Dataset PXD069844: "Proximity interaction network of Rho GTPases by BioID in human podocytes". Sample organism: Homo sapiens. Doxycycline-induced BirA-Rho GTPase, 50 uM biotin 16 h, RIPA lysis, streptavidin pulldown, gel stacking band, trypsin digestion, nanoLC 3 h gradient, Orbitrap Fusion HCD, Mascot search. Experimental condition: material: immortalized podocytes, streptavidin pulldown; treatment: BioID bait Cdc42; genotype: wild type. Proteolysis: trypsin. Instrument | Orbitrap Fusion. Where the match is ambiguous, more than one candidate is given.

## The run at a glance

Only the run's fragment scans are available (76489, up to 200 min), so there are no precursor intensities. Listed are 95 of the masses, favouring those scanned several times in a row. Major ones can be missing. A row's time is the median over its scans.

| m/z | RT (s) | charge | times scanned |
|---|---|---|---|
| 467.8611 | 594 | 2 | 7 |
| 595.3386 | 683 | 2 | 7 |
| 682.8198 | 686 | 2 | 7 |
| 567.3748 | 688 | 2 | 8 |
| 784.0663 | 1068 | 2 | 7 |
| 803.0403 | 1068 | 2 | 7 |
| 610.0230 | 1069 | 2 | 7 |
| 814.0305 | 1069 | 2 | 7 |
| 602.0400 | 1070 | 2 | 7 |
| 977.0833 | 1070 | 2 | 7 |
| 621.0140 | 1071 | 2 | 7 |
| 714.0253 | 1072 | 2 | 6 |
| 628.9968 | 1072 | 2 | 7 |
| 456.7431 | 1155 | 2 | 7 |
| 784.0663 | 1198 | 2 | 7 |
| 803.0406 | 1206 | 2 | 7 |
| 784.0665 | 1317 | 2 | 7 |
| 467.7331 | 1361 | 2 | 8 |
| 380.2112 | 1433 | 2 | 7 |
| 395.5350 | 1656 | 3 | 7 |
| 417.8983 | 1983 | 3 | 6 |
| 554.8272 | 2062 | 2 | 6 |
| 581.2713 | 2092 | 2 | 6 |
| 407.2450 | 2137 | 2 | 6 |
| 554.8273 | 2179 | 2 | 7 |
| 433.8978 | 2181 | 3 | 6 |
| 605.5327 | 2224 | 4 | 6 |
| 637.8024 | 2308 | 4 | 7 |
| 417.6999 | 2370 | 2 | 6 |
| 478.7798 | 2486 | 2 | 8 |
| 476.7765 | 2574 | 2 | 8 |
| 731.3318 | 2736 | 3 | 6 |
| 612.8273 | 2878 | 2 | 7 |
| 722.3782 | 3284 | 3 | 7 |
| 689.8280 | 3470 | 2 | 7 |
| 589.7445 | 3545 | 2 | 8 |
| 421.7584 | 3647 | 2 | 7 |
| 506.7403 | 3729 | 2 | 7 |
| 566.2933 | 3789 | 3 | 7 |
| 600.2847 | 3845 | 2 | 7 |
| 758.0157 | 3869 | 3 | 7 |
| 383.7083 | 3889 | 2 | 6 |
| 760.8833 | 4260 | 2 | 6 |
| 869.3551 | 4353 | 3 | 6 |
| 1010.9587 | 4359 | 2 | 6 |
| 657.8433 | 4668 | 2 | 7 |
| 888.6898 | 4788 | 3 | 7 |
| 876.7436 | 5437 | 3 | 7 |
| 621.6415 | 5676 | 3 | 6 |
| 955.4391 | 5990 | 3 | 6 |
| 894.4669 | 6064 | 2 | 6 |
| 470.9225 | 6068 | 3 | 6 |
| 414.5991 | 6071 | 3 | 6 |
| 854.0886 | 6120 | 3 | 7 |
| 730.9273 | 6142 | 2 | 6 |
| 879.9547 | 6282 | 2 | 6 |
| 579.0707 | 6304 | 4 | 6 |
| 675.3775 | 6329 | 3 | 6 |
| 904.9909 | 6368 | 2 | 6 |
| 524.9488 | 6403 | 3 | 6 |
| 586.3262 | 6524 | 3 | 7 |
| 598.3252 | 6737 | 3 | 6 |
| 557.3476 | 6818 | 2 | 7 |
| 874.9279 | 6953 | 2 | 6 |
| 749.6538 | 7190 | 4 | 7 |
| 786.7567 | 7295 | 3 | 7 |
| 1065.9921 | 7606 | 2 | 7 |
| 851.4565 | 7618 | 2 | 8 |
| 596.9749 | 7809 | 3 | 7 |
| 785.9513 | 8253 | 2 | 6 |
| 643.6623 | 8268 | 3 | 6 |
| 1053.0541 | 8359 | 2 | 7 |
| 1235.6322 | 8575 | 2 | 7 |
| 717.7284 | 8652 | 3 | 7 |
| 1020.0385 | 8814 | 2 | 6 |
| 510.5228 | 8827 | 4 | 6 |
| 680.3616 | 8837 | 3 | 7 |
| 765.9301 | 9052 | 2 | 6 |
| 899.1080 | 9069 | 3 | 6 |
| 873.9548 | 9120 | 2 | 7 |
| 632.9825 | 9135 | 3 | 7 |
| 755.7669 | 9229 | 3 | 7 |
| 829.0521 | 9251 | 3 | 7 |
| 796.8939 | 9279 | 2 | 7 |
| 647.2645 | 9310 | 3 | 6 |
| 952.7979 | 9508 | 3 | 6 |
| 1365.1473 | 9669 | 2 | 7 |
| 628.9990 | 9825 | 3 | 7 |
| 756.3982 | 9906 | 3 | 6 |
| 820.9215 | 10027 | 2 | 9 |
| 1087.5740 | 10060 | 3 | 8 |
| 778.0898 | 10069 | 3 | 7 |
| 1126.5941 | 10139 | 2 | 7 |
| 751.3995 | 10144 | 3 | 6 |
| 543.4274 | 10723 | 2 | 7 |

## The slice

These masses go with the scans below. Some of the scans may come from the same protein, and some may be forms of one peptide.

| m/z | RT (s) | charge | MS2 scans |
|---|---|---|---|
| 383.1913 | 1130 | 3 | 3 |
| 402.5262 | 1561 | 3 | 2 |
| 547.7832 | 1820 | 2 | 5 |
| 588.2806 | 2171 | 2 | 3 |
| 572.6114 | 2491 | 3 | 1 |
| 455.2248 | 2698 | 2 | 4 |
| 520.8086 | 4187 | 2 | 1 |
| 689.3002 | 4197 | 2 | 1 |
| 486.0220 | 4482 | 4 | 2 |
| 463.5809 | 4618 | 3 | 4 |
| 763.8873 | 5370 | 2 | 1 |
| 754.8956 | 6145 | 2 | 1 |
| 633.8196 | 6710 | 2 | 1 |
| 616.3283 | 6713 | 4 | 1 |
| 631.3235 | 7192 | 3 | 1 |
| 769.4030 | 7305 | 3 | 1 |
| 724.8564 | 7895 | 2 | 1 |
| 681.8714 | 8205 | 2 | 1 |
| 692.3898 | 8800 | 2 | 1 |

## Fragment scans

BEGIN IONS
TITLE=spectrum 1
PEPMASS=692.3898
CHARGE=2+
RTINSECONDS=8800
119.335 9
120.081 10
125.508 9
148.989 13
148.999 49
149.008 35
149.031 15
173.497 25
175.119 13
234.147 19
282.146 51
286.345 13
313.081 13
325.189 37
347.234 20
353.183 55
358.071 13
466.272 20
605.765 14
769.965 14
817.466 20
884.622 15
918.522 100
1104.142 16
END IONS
Possible peptides:
1. (pyro)-QGLAITDEILLSK (near certain, 99%)
From: Poly(A) polymerase alpha (PAPOLA, P51003)
Fragment annotation: 234.147 -> y2, 282.146 -> b3, 325.189 -> a4, 347.234 -> y3, 353.183 -> b4, 466.272 -> b5, 817.466 -> y7, 918.522 -> y8

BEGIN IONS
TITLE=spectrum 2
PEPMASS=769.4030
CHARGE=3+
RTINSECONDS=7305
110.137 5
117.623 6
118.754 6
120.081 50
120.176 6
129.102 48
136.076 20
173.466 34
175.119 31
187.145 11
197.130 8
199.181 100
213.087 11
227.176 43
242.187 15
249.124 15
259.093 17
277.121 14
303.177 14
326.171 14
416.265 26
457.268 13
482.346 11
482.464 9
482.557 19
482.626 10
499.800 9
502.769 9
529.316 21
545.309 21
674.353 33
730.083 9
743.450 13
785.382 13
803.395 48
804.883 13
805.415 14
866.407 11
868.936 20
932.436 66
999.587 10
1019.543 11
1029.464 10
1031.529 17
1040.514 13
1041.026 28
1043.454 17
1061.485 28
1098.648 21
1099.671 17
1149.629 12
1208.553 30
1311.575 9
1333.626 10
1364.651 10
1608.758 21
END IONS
Possible peptides:
1. LIETLKPFGVFEEEEELQR (near certain, 99%)
From: Poly(A) polymerase alpha (PAPOLA, P51003)
Fragment annotation: 120.081 -> Imm-F, 175.119 -> y1, 199.181 -> a2, 227.176 -> b2, 242.187 -> internal LK, 249.124 -> internal FE-CO, 259.093 -> internal EE, 277.121 -> internal FE, 303.177 -> y2, 416.265 -> y3, 457.268 -> b4, 545.309 -> y4, 674.353 -> y5, 785.382 -> y6-H2O, 803.395 -> y6, 804.883 -> y13++, 868.936 -> y14++, 932.436 -> y7, 999.587 -> b9, 1031.529 -> y17-H2O++, 1040.514 -> y17++, 1043.454 -> y8-H2O, 1061.485 -> y8, 1098.648 -> b10, 1208.553 -> y9, 1364.651 -> y11, 1608.758 -> y13

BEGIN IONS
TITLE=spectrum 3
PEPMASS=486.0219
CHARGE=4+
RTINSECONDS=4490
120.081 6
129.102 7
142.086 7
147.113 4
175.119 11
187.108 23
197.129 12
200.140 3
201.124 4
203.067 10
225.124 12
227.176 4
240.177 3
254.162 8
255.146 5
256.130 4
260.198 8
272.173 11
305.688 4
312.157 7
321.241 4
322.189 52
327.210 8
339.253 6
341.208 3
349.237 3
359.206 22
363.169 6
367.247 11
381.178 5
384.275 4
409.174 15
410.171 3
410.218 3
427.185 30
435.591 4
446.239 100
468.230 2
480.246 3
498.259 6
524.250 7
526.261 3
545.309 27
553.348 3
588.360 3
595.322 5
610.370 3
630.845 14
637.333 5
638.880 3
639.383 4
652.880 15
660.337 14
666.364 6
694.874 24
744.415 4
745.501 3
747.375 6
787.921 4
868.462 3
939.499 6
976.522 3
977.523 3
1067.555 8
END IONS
Possible peptides:
1. RPIK(cm)GAAGRPLELSDFR (likely, 75%)
From: Lamina-associated polypeptide 2, isoforms beta/gamma (TMPO, P42167), if the peptide is right
Fragment annotation: 120.081 -> Imm-F, 175.119 -> y1, 254.162 -> b2, 305.688 -> b5++, 322.189 -> y2, 339.253 -> a3, 341.208 -> b6++, 349.237 -> b3-H2O, 367.247 -> b3, 435.591 -> b12+++, 480.246 -> y8-NH3++, 524.250 -> y4, 553.348 -> b4, 588.360 -> b11++, 595.322 -> y10++, 610.370 -> b5, 630.845 -> y11++, 637.333 -> y5, 652.880 -> b12++, 666.364 -> y12++, 694.874 -> y13++, 744.415 -> b14-NH3++, 787.921 -> y14++, 976.522 -> y8, 977.523 -> y8 M+1

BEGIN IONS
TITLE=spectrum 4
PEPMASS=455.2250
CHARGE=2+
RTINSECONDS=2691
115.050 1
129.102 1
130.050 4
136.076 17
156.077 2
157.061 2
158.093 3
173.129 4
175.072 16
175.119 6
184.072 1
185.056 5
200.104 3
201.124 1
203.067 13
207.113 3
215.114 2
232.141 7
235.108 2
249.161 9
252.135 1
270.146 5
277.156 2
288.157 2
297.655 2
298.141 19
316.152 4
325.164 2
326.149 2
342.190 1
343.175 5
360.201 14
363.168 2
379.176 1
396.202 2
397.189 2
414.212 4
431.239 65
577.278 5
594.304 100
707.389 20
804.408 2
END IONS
Possible peptides:
1. DSLYAQGR (near certain, 99%)
From: Ribosomal protein eL42-like (RPL36AL, Q969Q0)
Fragment annotation: 136.076 -> Imm-Y, 158.093 -> y1-NH3, 173.129 -> internal SL-CO, 175.072 -> a2, 175.119 -> y1, 185.056 -> b2-H2O, 200.104 -> internal AQ, 201.124 -> internal SL, 203.067 -> b2, 207.113 -> internal YA-CO, 215.114 -> y2-NH3, 232.141 -> y2, 235.108 -> internal YA, 249.161 -> internal LY-CO, 277.156 -> internal LY, 288.157 -> a3, 297.655 -> y5++, 298.141 -> b3-H2O, 316.152 -> b3, 342.190 -> y3-H2O, 343.175 -> y3-NH3, 360.201 -> y3, 363.168 -> internal YAQ, 414.212 -> y4-NH3, 431.239 -> y4, 577.278 -> y5-NH3, 594.304 -> y5, 707.389 -> y6

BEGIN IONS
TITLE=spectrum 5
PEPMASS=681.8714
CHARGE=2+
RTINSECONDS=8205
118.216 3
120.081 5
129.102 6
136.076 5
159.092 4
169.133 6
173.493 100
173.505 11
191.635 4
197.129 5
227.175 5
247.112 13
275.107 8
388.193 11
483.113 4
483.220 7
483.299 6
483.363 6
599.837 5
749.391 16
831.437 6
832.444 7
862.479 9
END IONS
Possible peptides:
1. C(cm)ILLIPDIYNK (very likely, 90%)
From: Actin-related protein 8 (ACTR8, Q9H981)
Fragment annotation: 129.102 -> y1-H2O, 136.076 -> Imm-Y, 247.112 -> a2, 275.107 -> b2, 388.193 -> b3, 749.391 -> y6, 862.479 -> y7

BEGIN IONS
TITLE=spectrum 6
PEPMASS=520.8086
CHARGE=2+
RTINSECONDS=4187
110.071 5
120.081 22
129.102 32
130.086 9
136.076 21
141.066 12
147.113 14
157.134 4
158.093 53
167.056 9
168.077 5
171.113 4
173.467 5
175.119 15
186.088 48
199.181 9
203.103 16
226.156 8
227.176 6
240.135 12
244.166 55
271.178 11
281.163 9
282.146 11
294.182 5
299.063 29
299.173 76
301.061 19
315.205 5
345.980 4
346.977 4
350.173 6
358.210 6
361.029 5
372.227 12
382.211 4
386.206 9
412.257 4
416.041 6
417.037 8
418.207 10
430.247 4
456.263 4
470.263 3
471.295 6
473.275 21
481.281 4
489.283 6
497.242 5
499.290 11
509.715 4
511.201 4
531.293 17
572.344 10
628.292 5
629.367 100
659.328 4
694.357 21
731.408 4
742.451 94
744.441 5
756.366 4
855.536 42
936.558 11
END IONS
Possible peptides:
1. NALLGVTGAPK (near certain, 99%)
From: Deubiquitinating protein VCPIP1 (VCPIP1, Q96JH7)
Fragment annotation: 129.102 -> y1-H2O, 130.086 -> y1-NH3, 147.113 -> y1, 158.093 -> a2, 168.077 -> b2-H2O, 171.113 -> internal LG, 186.088 -> b2, 199.181 -> internal LL-CO, 226.156 -> y2-H2O, 227.176 -> internal LL, 244.166 -> y2, 271.178 -> a3, 281.163 -> b3-H2O, 282.146 -> b3-NH3, 299.173 -> b3, 315.205 -> y3, 372.227 -> y4, 412.257 -> b4, 473.275 -> y5, 572.344 -> y6, 629.367 -> y7, 742.451 -> y8, 855.536 -> y9

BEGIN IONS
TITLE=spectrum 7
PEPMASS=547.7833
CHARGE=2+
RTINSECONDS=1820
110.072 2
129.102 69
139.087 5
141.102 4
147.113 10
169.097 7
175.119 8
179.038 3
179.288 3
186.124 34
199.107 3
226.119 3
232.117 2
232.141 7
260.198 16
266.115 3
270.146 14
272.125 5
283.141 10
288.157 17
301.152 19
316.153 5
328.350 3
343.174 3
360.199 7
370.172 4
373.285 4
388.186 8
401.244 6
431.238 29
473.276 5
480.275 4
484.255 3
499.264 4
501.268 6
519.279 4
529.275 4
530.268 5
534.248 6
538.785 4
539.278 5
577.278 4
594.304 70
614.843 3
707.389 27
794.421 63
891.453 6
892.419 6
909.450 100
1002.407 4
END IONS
Compared with scan 4, the neutral mass is about 185.12 Da heavier. The peaks in common include scan 4's y1, y2, y3, y4, y5 and y6. Shifted by that mass: that scan's b2 to 388.186 (b4 here), b3 to 501.268 (b5 here).
Possible peptides:
1. GKDSLYAQGR (near certain, 99%)
From: Ribosomal protein eL42-like (RPL36AL, Q969Q0)
Fragment annotation: 169.097 -> b2-NH3, 175.119 -> y1, 186.124 -> b2, 232.141 -> y2, 283.141 -> b3-H2O, 301.152 -> b3, 316.153 -> internal DSL, 343.174 -> y3-NH3, 360.199 -> y3, 370.172 -> b4-H2O, 388.186 -> b4, 431.238 -> y4, 473.276 -> a5, 501.268 -> b5, 519.279 -> y9++, 538.785 -> parent-H2O++, 539.278 -> parent-NH3++, 577.278 -> y5-NH3, 594.304 -> y5, 707.389 -> y6, 794.421 -> y7, 892.419 -> y8-NH3, 909.450 -> y8

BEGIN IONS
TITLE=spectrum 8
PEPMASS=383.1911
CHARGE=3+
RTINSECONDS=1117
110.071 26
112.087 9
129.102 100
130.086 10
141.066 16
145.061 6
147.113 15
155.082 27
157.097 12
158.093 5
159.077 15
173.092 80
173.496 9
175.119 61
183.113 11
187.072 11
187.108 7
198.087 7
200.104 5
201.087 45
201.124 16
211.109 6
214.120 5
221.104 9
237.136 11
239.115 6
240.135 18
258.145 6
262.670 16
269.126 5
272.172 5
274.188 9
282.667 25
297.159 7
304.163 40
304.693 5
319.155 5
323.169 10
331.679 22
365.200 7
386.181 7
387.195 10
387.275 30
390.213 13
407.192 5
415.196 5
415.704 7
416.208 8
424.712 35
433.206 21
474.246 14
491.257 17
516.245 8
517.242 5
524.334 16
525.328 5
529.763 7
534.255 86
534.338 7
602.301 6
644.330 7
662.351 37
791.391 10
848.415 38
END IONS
Possible peptides:
1. AEVGEKTEER (near certain, 99%)
From: Lamina-associated polypeptide 2, isoforms beta/gamma (TMPO, P42167)
Fragment annotation: 112.087 -> Imm-R-NH3, 129.102 -> internal VG-CO, 157.097 -> internal VG, 158.093 -> y1-NH3, 159.077 -> internal GE-CO, 173.092 -> a2, 175.119 -> y1, 187.072 -> internal GE, 201.087 -> b2, 240.135 -> internal EK-H2O, 258.145 -> internal EK, 304.163 -> y2, 323.169 -> y5-NH3++, 331.679 -> y5++, 387.195 -> y6-H2O++, 415.196 -> y3-H2O, 415.704 -> y7-H2O++, 424.712 -> y7++, 433.206 -> y3, 474.246 -> y8++, 516.245 -> y4-H2O, 529.763 -> y9-H2O++, 534.255 -> y4, 644.330 -> y5-H2O, 662.351 -> y5, 791.391 -> y6, 848.415 -> y7

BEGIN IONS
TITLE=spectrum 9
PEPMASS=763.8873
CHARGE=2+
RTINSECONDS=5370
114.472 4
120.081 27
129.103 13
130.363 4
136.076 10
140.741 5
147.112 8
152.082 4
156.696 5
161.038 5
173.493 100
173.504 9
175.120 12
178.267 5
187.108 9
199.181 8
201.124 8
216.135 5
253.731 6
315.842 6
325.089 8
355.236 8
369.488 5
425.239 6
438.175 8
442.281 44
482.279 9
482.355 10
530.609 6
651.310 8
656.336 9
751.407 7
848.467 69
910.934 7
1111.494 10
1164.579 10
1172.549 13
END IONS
Possible peptides:
1. LLQC(cm)YPPPDPAVR (very likely, 90%)
From: AP-2 complex subunit alpha-2 (AP2A2, O94973)
Fragment annotation: 136.076 -> Imm-Y, 175.120 -> y1, 199.181 -> a2, 355.236 -> b3, 442.281 -> y4, 848.467 -> y8, 1172.549 -> y10

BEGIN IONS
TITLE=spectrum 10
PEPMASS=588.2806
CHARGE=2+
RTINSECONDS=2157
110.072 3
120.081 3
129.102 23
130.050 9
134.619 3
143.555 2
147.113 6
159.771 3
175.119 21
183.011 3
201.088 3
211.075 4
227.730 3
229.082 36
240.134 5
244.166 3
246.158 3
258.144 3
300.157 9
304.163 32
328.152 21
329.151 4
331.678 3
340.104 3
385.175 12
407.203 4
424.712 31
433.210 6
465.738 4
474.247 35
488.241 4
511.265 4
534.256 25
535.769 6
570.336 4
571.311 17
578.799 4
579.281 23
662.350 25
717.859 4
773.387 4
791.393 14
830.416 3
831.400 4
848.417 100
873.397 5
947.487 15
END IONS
Compared with scan 8, this peptide measures about 28.00 Da heavier. The peaks in common include scan 8's y3, y4, y5, y5++, y6, y7, y7++ and y8++. Moved by the same mass: scan 8's b2 to 229.082.
Possible peptides:
1. (fo)-AEVGEKTEER (very likely, 90%)
From: Lamina-associated polypeptide 2, isoforms beta/gamma (TMPO, P42167)
Fragment annotation: 175.119 -> y1, 201.088 -> a2, 211.075 -> b2-H2O, 229.082 -> b2, 240.134 -> internal EK-H2O, 258.144 -> internal EK, 300.157 -> a3, 304.163 -> y2, 328.152 -> b3, 331.678 -> y5++, 385.175 -> b4, 424.712 -> y7++, 433.210 -> y3, 465.738 -> y8-NH3++, 474.247 -> y8++, 488.241 -> internal EKTE, 534.256 -> y4, 579.281 -> parent-H2O++, 662.350 -> y5, 773.387 -> y6-H2O, 791.393 -> y6, 831.400 -> y7-NH3, 848.417 -> y7, 947.487 -> y8

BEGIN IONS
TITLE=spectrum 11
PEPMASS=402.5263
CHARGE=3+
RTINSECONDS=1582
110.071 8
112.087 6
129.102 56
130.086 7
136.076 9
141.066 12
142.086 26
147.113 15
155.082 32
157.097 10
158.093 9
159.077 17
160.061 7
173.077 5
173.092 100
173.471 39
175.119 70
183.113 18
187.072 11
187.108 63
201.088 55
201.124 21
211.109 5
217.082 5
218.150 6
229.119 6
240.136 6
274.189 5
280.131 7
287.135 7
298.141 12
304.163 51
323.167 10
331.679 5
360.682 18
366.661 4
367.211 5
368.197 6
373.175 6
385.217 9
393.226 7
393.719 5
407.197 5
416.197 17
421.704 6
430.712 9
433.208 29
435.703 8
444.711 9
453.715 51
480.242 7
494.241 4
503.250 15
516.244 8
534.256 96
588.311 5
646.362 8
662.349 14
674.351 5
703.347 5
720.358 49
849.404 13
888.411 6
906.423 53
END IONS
Against scan 8, this peptide measures about 58.01 Da heavier. Shared peaks include scan 8's b2, y1, y2, y3 and y4. Shifted by that mass, divided by the ion's charge: scan 8's y5 to 720.358, y5++ to 360.682, y6 to 849.404, y7 to 906.423, y7++ to 453.715.
Possible peptides:
1. AEVGEK(cm)TEER (likely, 75%)
From: Lamina-associated polypeptide 2, isoforms beta/gamma (TMPO, P42167), if the peptide is right
Fragment annotation: 112.087 -> Imm-R-NH3, 129.102 -> internal VG-CO, 157.097 -> internal VG, 158.093 -> y1-NH3, 159.077 -> internal GE-CO, 173.092 -> a2, 175.119 -> y1, 187.072 -> internal GE, 201.088 -> b2, 201.124 -> internal EV-CO, 211.109 -> internal EV-H2O, 229.119 -> internal EV, 287.135 -> y2-NH3, 304.163 -> y2, 360.682 -> y5++, 373.175 -> internal GEK(cm), 416.197 -> y6-H2O++, 433.208 -> y3, 444.711 -> y7-H2O++, 453.715 -> y7++, 494.241 -> y8-H2O++, 503.250 -> y8++, 516.244 -> y4-H2O, 534.256 -> y4, 720.358 -> y5, 849.404 -> y6, 888.411 -> y7-H2O, 906.423 -> y7

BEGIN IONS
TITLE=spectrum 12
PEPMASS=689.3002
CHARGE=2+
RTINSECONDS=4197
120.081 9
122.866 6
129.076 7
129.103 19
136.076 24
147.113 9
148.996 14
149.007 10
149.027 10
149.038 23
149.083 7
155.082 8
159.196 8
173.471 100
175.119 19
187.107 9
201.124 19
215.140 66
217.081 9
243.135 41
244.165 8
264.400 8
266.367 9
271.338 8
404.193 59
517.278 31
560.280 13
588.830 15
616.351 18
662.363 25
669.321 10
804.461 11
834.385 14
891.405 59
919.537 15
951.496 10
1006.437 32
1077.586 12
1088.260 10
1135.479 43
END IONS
Possible peptides:
1. LEEDGGC(cm)VIGGDR (near certain, 99%)
From: Deubiquitinating protein VCPIP1 (VCPIP1, Q96JH7)
Fragment annotation: 175.119 -> y1, 215.140 -> a2, 243.135 -> b2, 404.193 -> y4, 517.278 -> y5, 616.351 -> y6, 834.385 -> y8, 891.405 -> y9, 1006.437 -> y10, 1135.479 -> y11

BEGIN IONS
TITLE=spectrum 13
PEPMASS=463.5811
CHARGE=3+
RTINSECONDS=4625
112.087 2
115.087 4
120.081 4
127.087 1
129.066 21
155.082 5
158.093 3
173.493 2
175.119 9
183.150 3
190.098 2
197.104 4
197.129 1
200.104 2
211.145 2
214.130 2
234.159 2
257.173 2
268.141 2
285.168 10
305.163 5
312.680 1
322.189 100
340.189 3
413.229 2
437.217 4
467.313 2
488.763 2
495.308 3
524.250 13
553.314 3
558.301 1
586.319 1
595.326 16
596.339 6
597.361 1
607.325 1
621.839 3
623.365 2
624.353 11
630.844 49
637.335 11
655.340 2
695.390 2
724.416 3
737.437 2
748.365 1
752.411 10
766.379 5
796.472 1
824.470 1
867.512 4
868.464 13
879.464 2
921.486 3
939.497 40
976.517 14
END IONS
Possible peptides:
1. GAAGRPLELSDFR (near certain, 99%)
From: Lamina-associated polypeptide 2, isoforms beta/gamma (TMPO, P42167)
Fragment annotation: 112.087 -> Imm-R-NH3, 120.081 -> Imm-F, 129.066 -> b2, 158.093 -> y1-NH3, 175.119 -> y1, 183.150 -> internal PL-CO, 200.104 -> b3, 211.145 -> internal PL, 214.130 -> internal GR, 285.168 -> internal AGR, 305.163 -> y2-NH3, 322.189 -> y2, 340.189 -> internal PLE, 413.229 -> b5, 437.217 -> y3, 488.763 -> y8++, 524.250 -> y4, 558.301 -> y9-NH3++, 586.319 -> y10-H2O++, 595.326 -> y10++, 621.839 -> y11-H2O++, 623.365 -> b7, 630.844 -> y11++, 637.335 -> y5, 724.416 -> a8, 748.365 -> y6-H2O, 752.411 -> b8, 766.379 -> y6, 879.464 -> y7, 976.517 -> y8

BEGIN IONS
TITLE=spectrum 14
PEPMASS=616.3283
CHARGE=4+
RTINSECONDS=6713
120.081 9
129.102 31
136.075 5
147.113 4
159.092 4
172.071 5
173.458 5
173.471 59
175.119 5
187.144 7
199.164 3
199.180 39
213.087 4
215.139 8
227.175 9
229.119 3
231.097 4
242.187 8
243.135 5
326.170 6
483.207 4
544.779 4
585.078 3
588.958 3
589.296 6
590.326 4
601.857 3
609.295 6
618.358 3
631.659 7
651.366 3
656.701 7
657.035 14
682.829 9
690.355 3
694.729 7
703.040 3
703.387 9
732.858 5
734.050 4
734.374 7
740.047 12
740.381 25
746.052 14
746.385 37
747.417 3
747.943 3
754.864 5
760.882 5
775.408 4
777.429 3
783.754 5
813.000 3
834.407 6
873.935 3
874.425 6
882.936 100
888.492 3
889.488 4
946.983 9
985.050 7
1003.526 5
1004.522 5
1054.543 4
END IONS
Relative to scan 2, this peptide measures about 156.10 Da heavier. The peaks in common include scan 2's b2 and y1. Moved by the same mass, divided by the ion's charge: that scan's y13++ to 882.936 (y14++ here), y14++ to 946.983 (y15++ here).
Possible peptides:
1. LIETLKPFGVFEEEEELQRR (near certain, 99%)
From: Poly(A) polymerase alpha (PAPOLA, P51003)
Fragment annotation: 120.081 -> Imm-F, 175.119 -> y1, 187.144 -> internal TL-CO, 199.180 -> a2, 213.087 -> internal ET-H2O, 215.139 -> internal TL, 227.175 -> b2, 231.097 -> internal ET, 242.187 -> internal LK, 243.135 -> internal IE, 544.779 -> y8++, 588.958 -> y14+++, 609.295 -> y9++, 631.659 -> y15+++, 682.829 -> y10++, 703.040 -> y17+++, 746.052 -> y18+++, 760.882 -> y12++, 783.754 -> y19+++, 834.407 -> y13++, 873.935 -> y14-H2O++, 874.425 -> y14-NH3++, 882.936 -> y14++, 946.983 -> y15++, 1003.526 -> y16++

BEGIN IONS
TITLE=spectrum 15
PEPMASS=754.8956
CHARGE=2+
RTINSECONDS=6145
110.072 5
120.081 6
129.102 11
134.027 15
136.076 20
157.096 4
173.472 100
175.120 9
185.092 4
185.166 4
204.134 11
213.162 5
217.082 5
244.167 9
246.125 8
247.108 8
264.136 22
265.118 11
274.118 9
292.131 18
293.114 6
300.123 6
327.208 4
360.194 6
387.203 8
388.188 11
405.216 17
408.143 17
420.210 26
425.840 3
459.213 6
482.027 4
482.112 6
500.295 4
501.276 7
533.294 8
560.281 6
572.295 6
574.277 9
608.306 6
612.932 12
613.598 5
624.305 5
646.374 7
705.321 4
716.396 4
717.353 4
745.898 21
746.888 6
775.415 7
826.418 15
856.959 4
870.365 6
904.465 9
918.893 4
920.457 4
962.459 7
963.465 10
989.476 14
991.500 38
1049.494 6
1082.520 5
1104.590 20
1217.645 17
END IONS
Possible peptides:
1. QYIISEELISEGK (near certain, 99%)
From: ADP-sugar pyrophosphatase (NUDT5, Q9UKK9)
Fragment annotation: 129.102 -> y1-H2O, 136.076 -> Imm-Y, 204.134 -> y2, 217.082 -> internal SE, 264.136 -> a2, 274.118 -> b2-H2O, 292.131 -> b2, 387.203 -> b3-H2O, 388.188 -> b3-NH3, 405.216 -> b3, 420.210 -> y4, 459.213 -> internal ISEE, 500.295 -> b4-H2O, 501.276 -> b4-NH3, 533.294 -> y5, 646.374 -> y6, 717.353 -> b6-NH3, 745.898 -> parent-H2O++, 775.415 -> y7, 904.465 -> y8, 991.500 -> y9, 1104.590 -> y10, 1217.645 -> y11

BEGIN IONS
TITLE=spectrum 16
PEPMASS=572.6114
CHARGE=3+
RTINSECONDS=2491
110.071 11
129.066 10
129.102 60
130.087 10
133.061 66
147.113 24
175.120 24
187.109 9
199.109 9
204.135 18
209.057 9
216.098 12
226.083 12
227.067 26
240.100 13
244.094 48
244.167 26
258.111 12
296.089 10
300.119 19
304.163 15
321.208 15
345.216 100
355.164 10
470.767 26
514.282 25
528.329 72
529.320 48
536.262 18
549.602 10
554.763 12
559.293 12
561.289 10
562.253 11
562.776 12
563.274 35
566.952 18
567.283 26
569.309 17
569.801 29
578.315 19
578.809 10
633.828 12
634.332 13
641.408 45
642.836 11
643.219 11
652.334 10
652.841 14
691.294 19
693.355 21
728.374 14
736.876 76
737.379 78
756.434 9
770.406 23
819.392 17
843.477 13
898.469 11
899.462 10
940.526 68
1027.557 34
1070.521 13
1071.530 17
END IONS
Possible peptides:
1. DQSTEQSPSDLPQRK (near certain, 99%)
From: Deubiquitinating protein VCPIP1 (VCPIP1, Q96JH7)
Fragment annotation: 129.102 -> y1-H2O, 130.087 -> y1-NH3, 147.113 -> y1, 216.098 -> a2, 226.083 -> b2-H2O, 227.067 -> b2-NH3, 240.100 -> internal EQ-H2O, 244.094 -> b2, 258.111 -> internal EQ, 300.119 -> internal PSD, 321.208 -> y5++, 470.767 -> y8++, 514.282 -> y9++, 528.329 -> y4, 569.309 -> y10-H2O++, 569.801 -> y10-NH3++, 578.315 -> y10++, 633.828 -> y11-H2O++, 634.332 -> y11-H2O++ M+1, 641.408 -> y5, 642.836 -> y11++, 693.355 -> y12++, 736.876 -> y13++, 737.379 -> y13++ M+1, 756.434 -> y6, 843.477 -> y7, 940.526 -> y8, 1027.557 -> y9

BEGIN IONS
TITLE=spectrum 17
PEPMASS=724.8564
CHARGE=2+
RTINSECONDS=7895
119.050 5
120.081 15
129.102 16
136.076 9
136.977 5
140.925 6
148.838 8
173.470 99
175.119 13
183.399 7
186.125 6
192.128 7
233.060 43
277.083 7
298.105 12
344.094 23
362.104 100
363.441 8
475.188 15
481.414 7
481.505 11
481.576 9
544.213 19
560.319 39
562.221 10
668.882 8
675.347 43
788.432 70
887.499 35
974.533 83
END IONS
Possible peptides:
1. C(cm)AELEEALQKTR (very likely, 90%)
From: Citron Rho-interacting kinase (CIT, O14578)
Fragment annotation: 175.119 -> y1, 233.060 -> b2, 344.094 -> b3-H2O, 362.104 -> b3, 475.188 -> b4, 974.533 -> y8

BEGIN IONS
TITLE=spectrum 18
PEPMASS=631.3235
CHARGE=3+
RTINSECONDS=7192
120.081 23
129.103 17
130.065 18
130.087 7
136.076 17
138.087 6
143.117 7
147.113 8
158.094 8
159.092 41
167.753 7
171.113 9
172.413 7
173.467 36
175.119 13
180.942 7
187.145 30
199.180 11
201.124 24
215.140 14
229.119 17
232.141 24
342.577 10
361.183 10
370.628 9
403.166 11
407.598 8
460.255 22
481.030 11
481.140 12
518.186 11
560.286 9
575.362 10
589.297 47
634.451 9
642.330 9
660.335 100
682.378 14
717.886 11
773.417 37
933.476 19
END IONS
Possible peptides:
1. VETQKFEAWLAEVEGR (near certain, 99%)
From: Formin-binding protein 1 (FNBP1, Q96RU3)
Fragment annotation: 120.081 -> Imm-F, 158.094 -> y1-NH3, 159.092 -> Imm-W, 175.119 -> y1, 201.124 -> a2, 229.119 -> b2, 232.141 -> y2, 361.183 -> y3, 460.255 -> y4, 560.286 -> b9++, 589.297 -> y5, 642.330 -> y6-H2O, 660.335 -> y6, 717.886 -> y12++, 773.417 -> y7, 933.476 -> b8

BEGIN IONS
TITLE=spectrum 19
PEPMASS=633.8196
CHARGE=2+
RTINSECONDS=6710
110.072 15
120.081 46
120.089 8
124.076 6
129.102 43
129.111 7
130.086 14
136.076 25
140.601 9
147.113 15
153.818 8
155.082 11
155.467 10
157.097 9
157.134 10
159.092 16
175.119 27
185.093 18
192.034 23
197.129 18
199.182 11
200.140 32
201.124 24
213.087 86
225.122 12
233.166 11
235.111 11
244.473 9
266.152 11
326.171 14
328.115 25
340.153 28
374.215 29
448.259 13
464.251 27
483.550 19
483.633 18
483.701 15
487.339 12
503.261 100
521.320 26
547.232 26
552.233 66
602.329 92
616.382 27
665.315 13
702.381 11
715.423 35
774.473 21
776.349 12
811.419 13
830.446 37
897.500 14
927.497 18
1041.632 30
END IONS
Possible peptides:
1. (pyro)-QLDPDLVEAQR (near certain, 99%)
From: Deubiquitinating protein VCPIP1 (VCPIP1, Q96JH7)
Fragment annotation: 175.119 -> y1, 197.129 -> a2, 225.122 -> b2, 326.171 -> internal LDP, 328.115 -> internal DPD, 340.153 -> b3, 374.215 -> y3, 464.251 -> y8++, 503.261 -> y4, 552.233 -> b5, 602.329 -> y5, 665.315 -> b6, 715.423 -> y6, 830.446 -> y7, 927.497 -> y8

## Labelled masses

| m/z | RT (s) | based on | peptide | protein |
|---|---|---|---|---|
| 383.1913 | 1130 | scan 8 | AEVGEKTEER | TMPO |
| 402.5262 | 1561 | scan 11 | AEVGEK(cm)TEER (uncertain) | TMPO, if the peptide is right |
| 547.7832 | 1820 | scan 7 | GKDSLYAQGR | RPL36AL |
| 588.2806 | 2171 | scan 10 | (fo)-AEVGEKTEER | TMPO |
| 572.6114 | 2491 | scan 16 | DQSTEQSPSDLPQRK | VCPIP1 |
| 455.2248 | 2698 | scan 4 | DSLYAQGR | RPL36AL |
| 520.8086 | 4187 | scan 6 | NALLGVTGAPK | VCPIP1 |
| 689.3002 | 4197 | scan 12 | LEEDGGC(cm)VIGGDR | VCPIP1 |
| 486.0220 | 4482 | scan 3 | RPIK(cm)GAAGRPLELSDFR (uncertain) | TMPO, if the peptide is right |
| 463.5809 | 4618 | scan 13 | GAAGRPLELSDFR | TMPO |
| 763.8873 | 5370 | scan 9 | LLQC(cm)YPPPDPAVR | AP2A2 |
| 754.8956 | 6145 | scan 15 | QYIISEELISEGK | NUDT5 |
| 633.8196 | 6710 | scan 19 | (pyro)-QLDPDLVEAQR | VCPIP1 |
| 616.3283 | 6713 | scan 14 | LIETLKPFGVFEEEEELQRR | PAPOLA |
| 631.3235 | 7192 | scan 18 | VETQKFEAWLAEVEGR | FNBP1 |
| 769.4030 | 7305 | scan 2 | LIETLKPFGVFEEEEELQR | PAPOLA |
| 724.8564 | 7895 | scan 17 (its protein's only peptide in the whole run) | C(cm)AELEEALQKTR | CIT (rests on one peptide) |
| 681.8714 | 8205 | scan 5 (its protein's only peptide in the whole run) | C(cm)ILLIPDIYNK | ACTR8 (rests on one peptide) |
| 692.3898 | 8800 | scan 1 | (pyro)-QGLAITDEILLSK | PAPOLA |

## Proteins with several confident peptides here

- Scans 1, 2 and 14: 3 peptides of Poly(A) polymerase alpha (PAPOLA, P51003). These scans cover residues 42-61 and 343-355 of its 745 residues.
- Scans 4 and 7: 2 peptides of Ribosomal protein eL42-like (RPL36AL, Q969Q0). These scans cover residues 29-38 of its 106 residues.
- Scans 6, 12, 16 and 19: 4 peptides of Deubiquitinating protein VCPIP1 (VCPIP1, Q96JH7). These scans cover residues 101-111, 391-403, 1096-1106 and 1126-1140 of its 1222 residues.
- Scans 8, 10 and 13: 2 peptides of Lamina-associated polypeptide 2, isoforms beta/gamma (TMPO, P42167). These scans cover residues 329-338 and 369-381 of its 454 residues. Scans 3 and 11 may belong here too.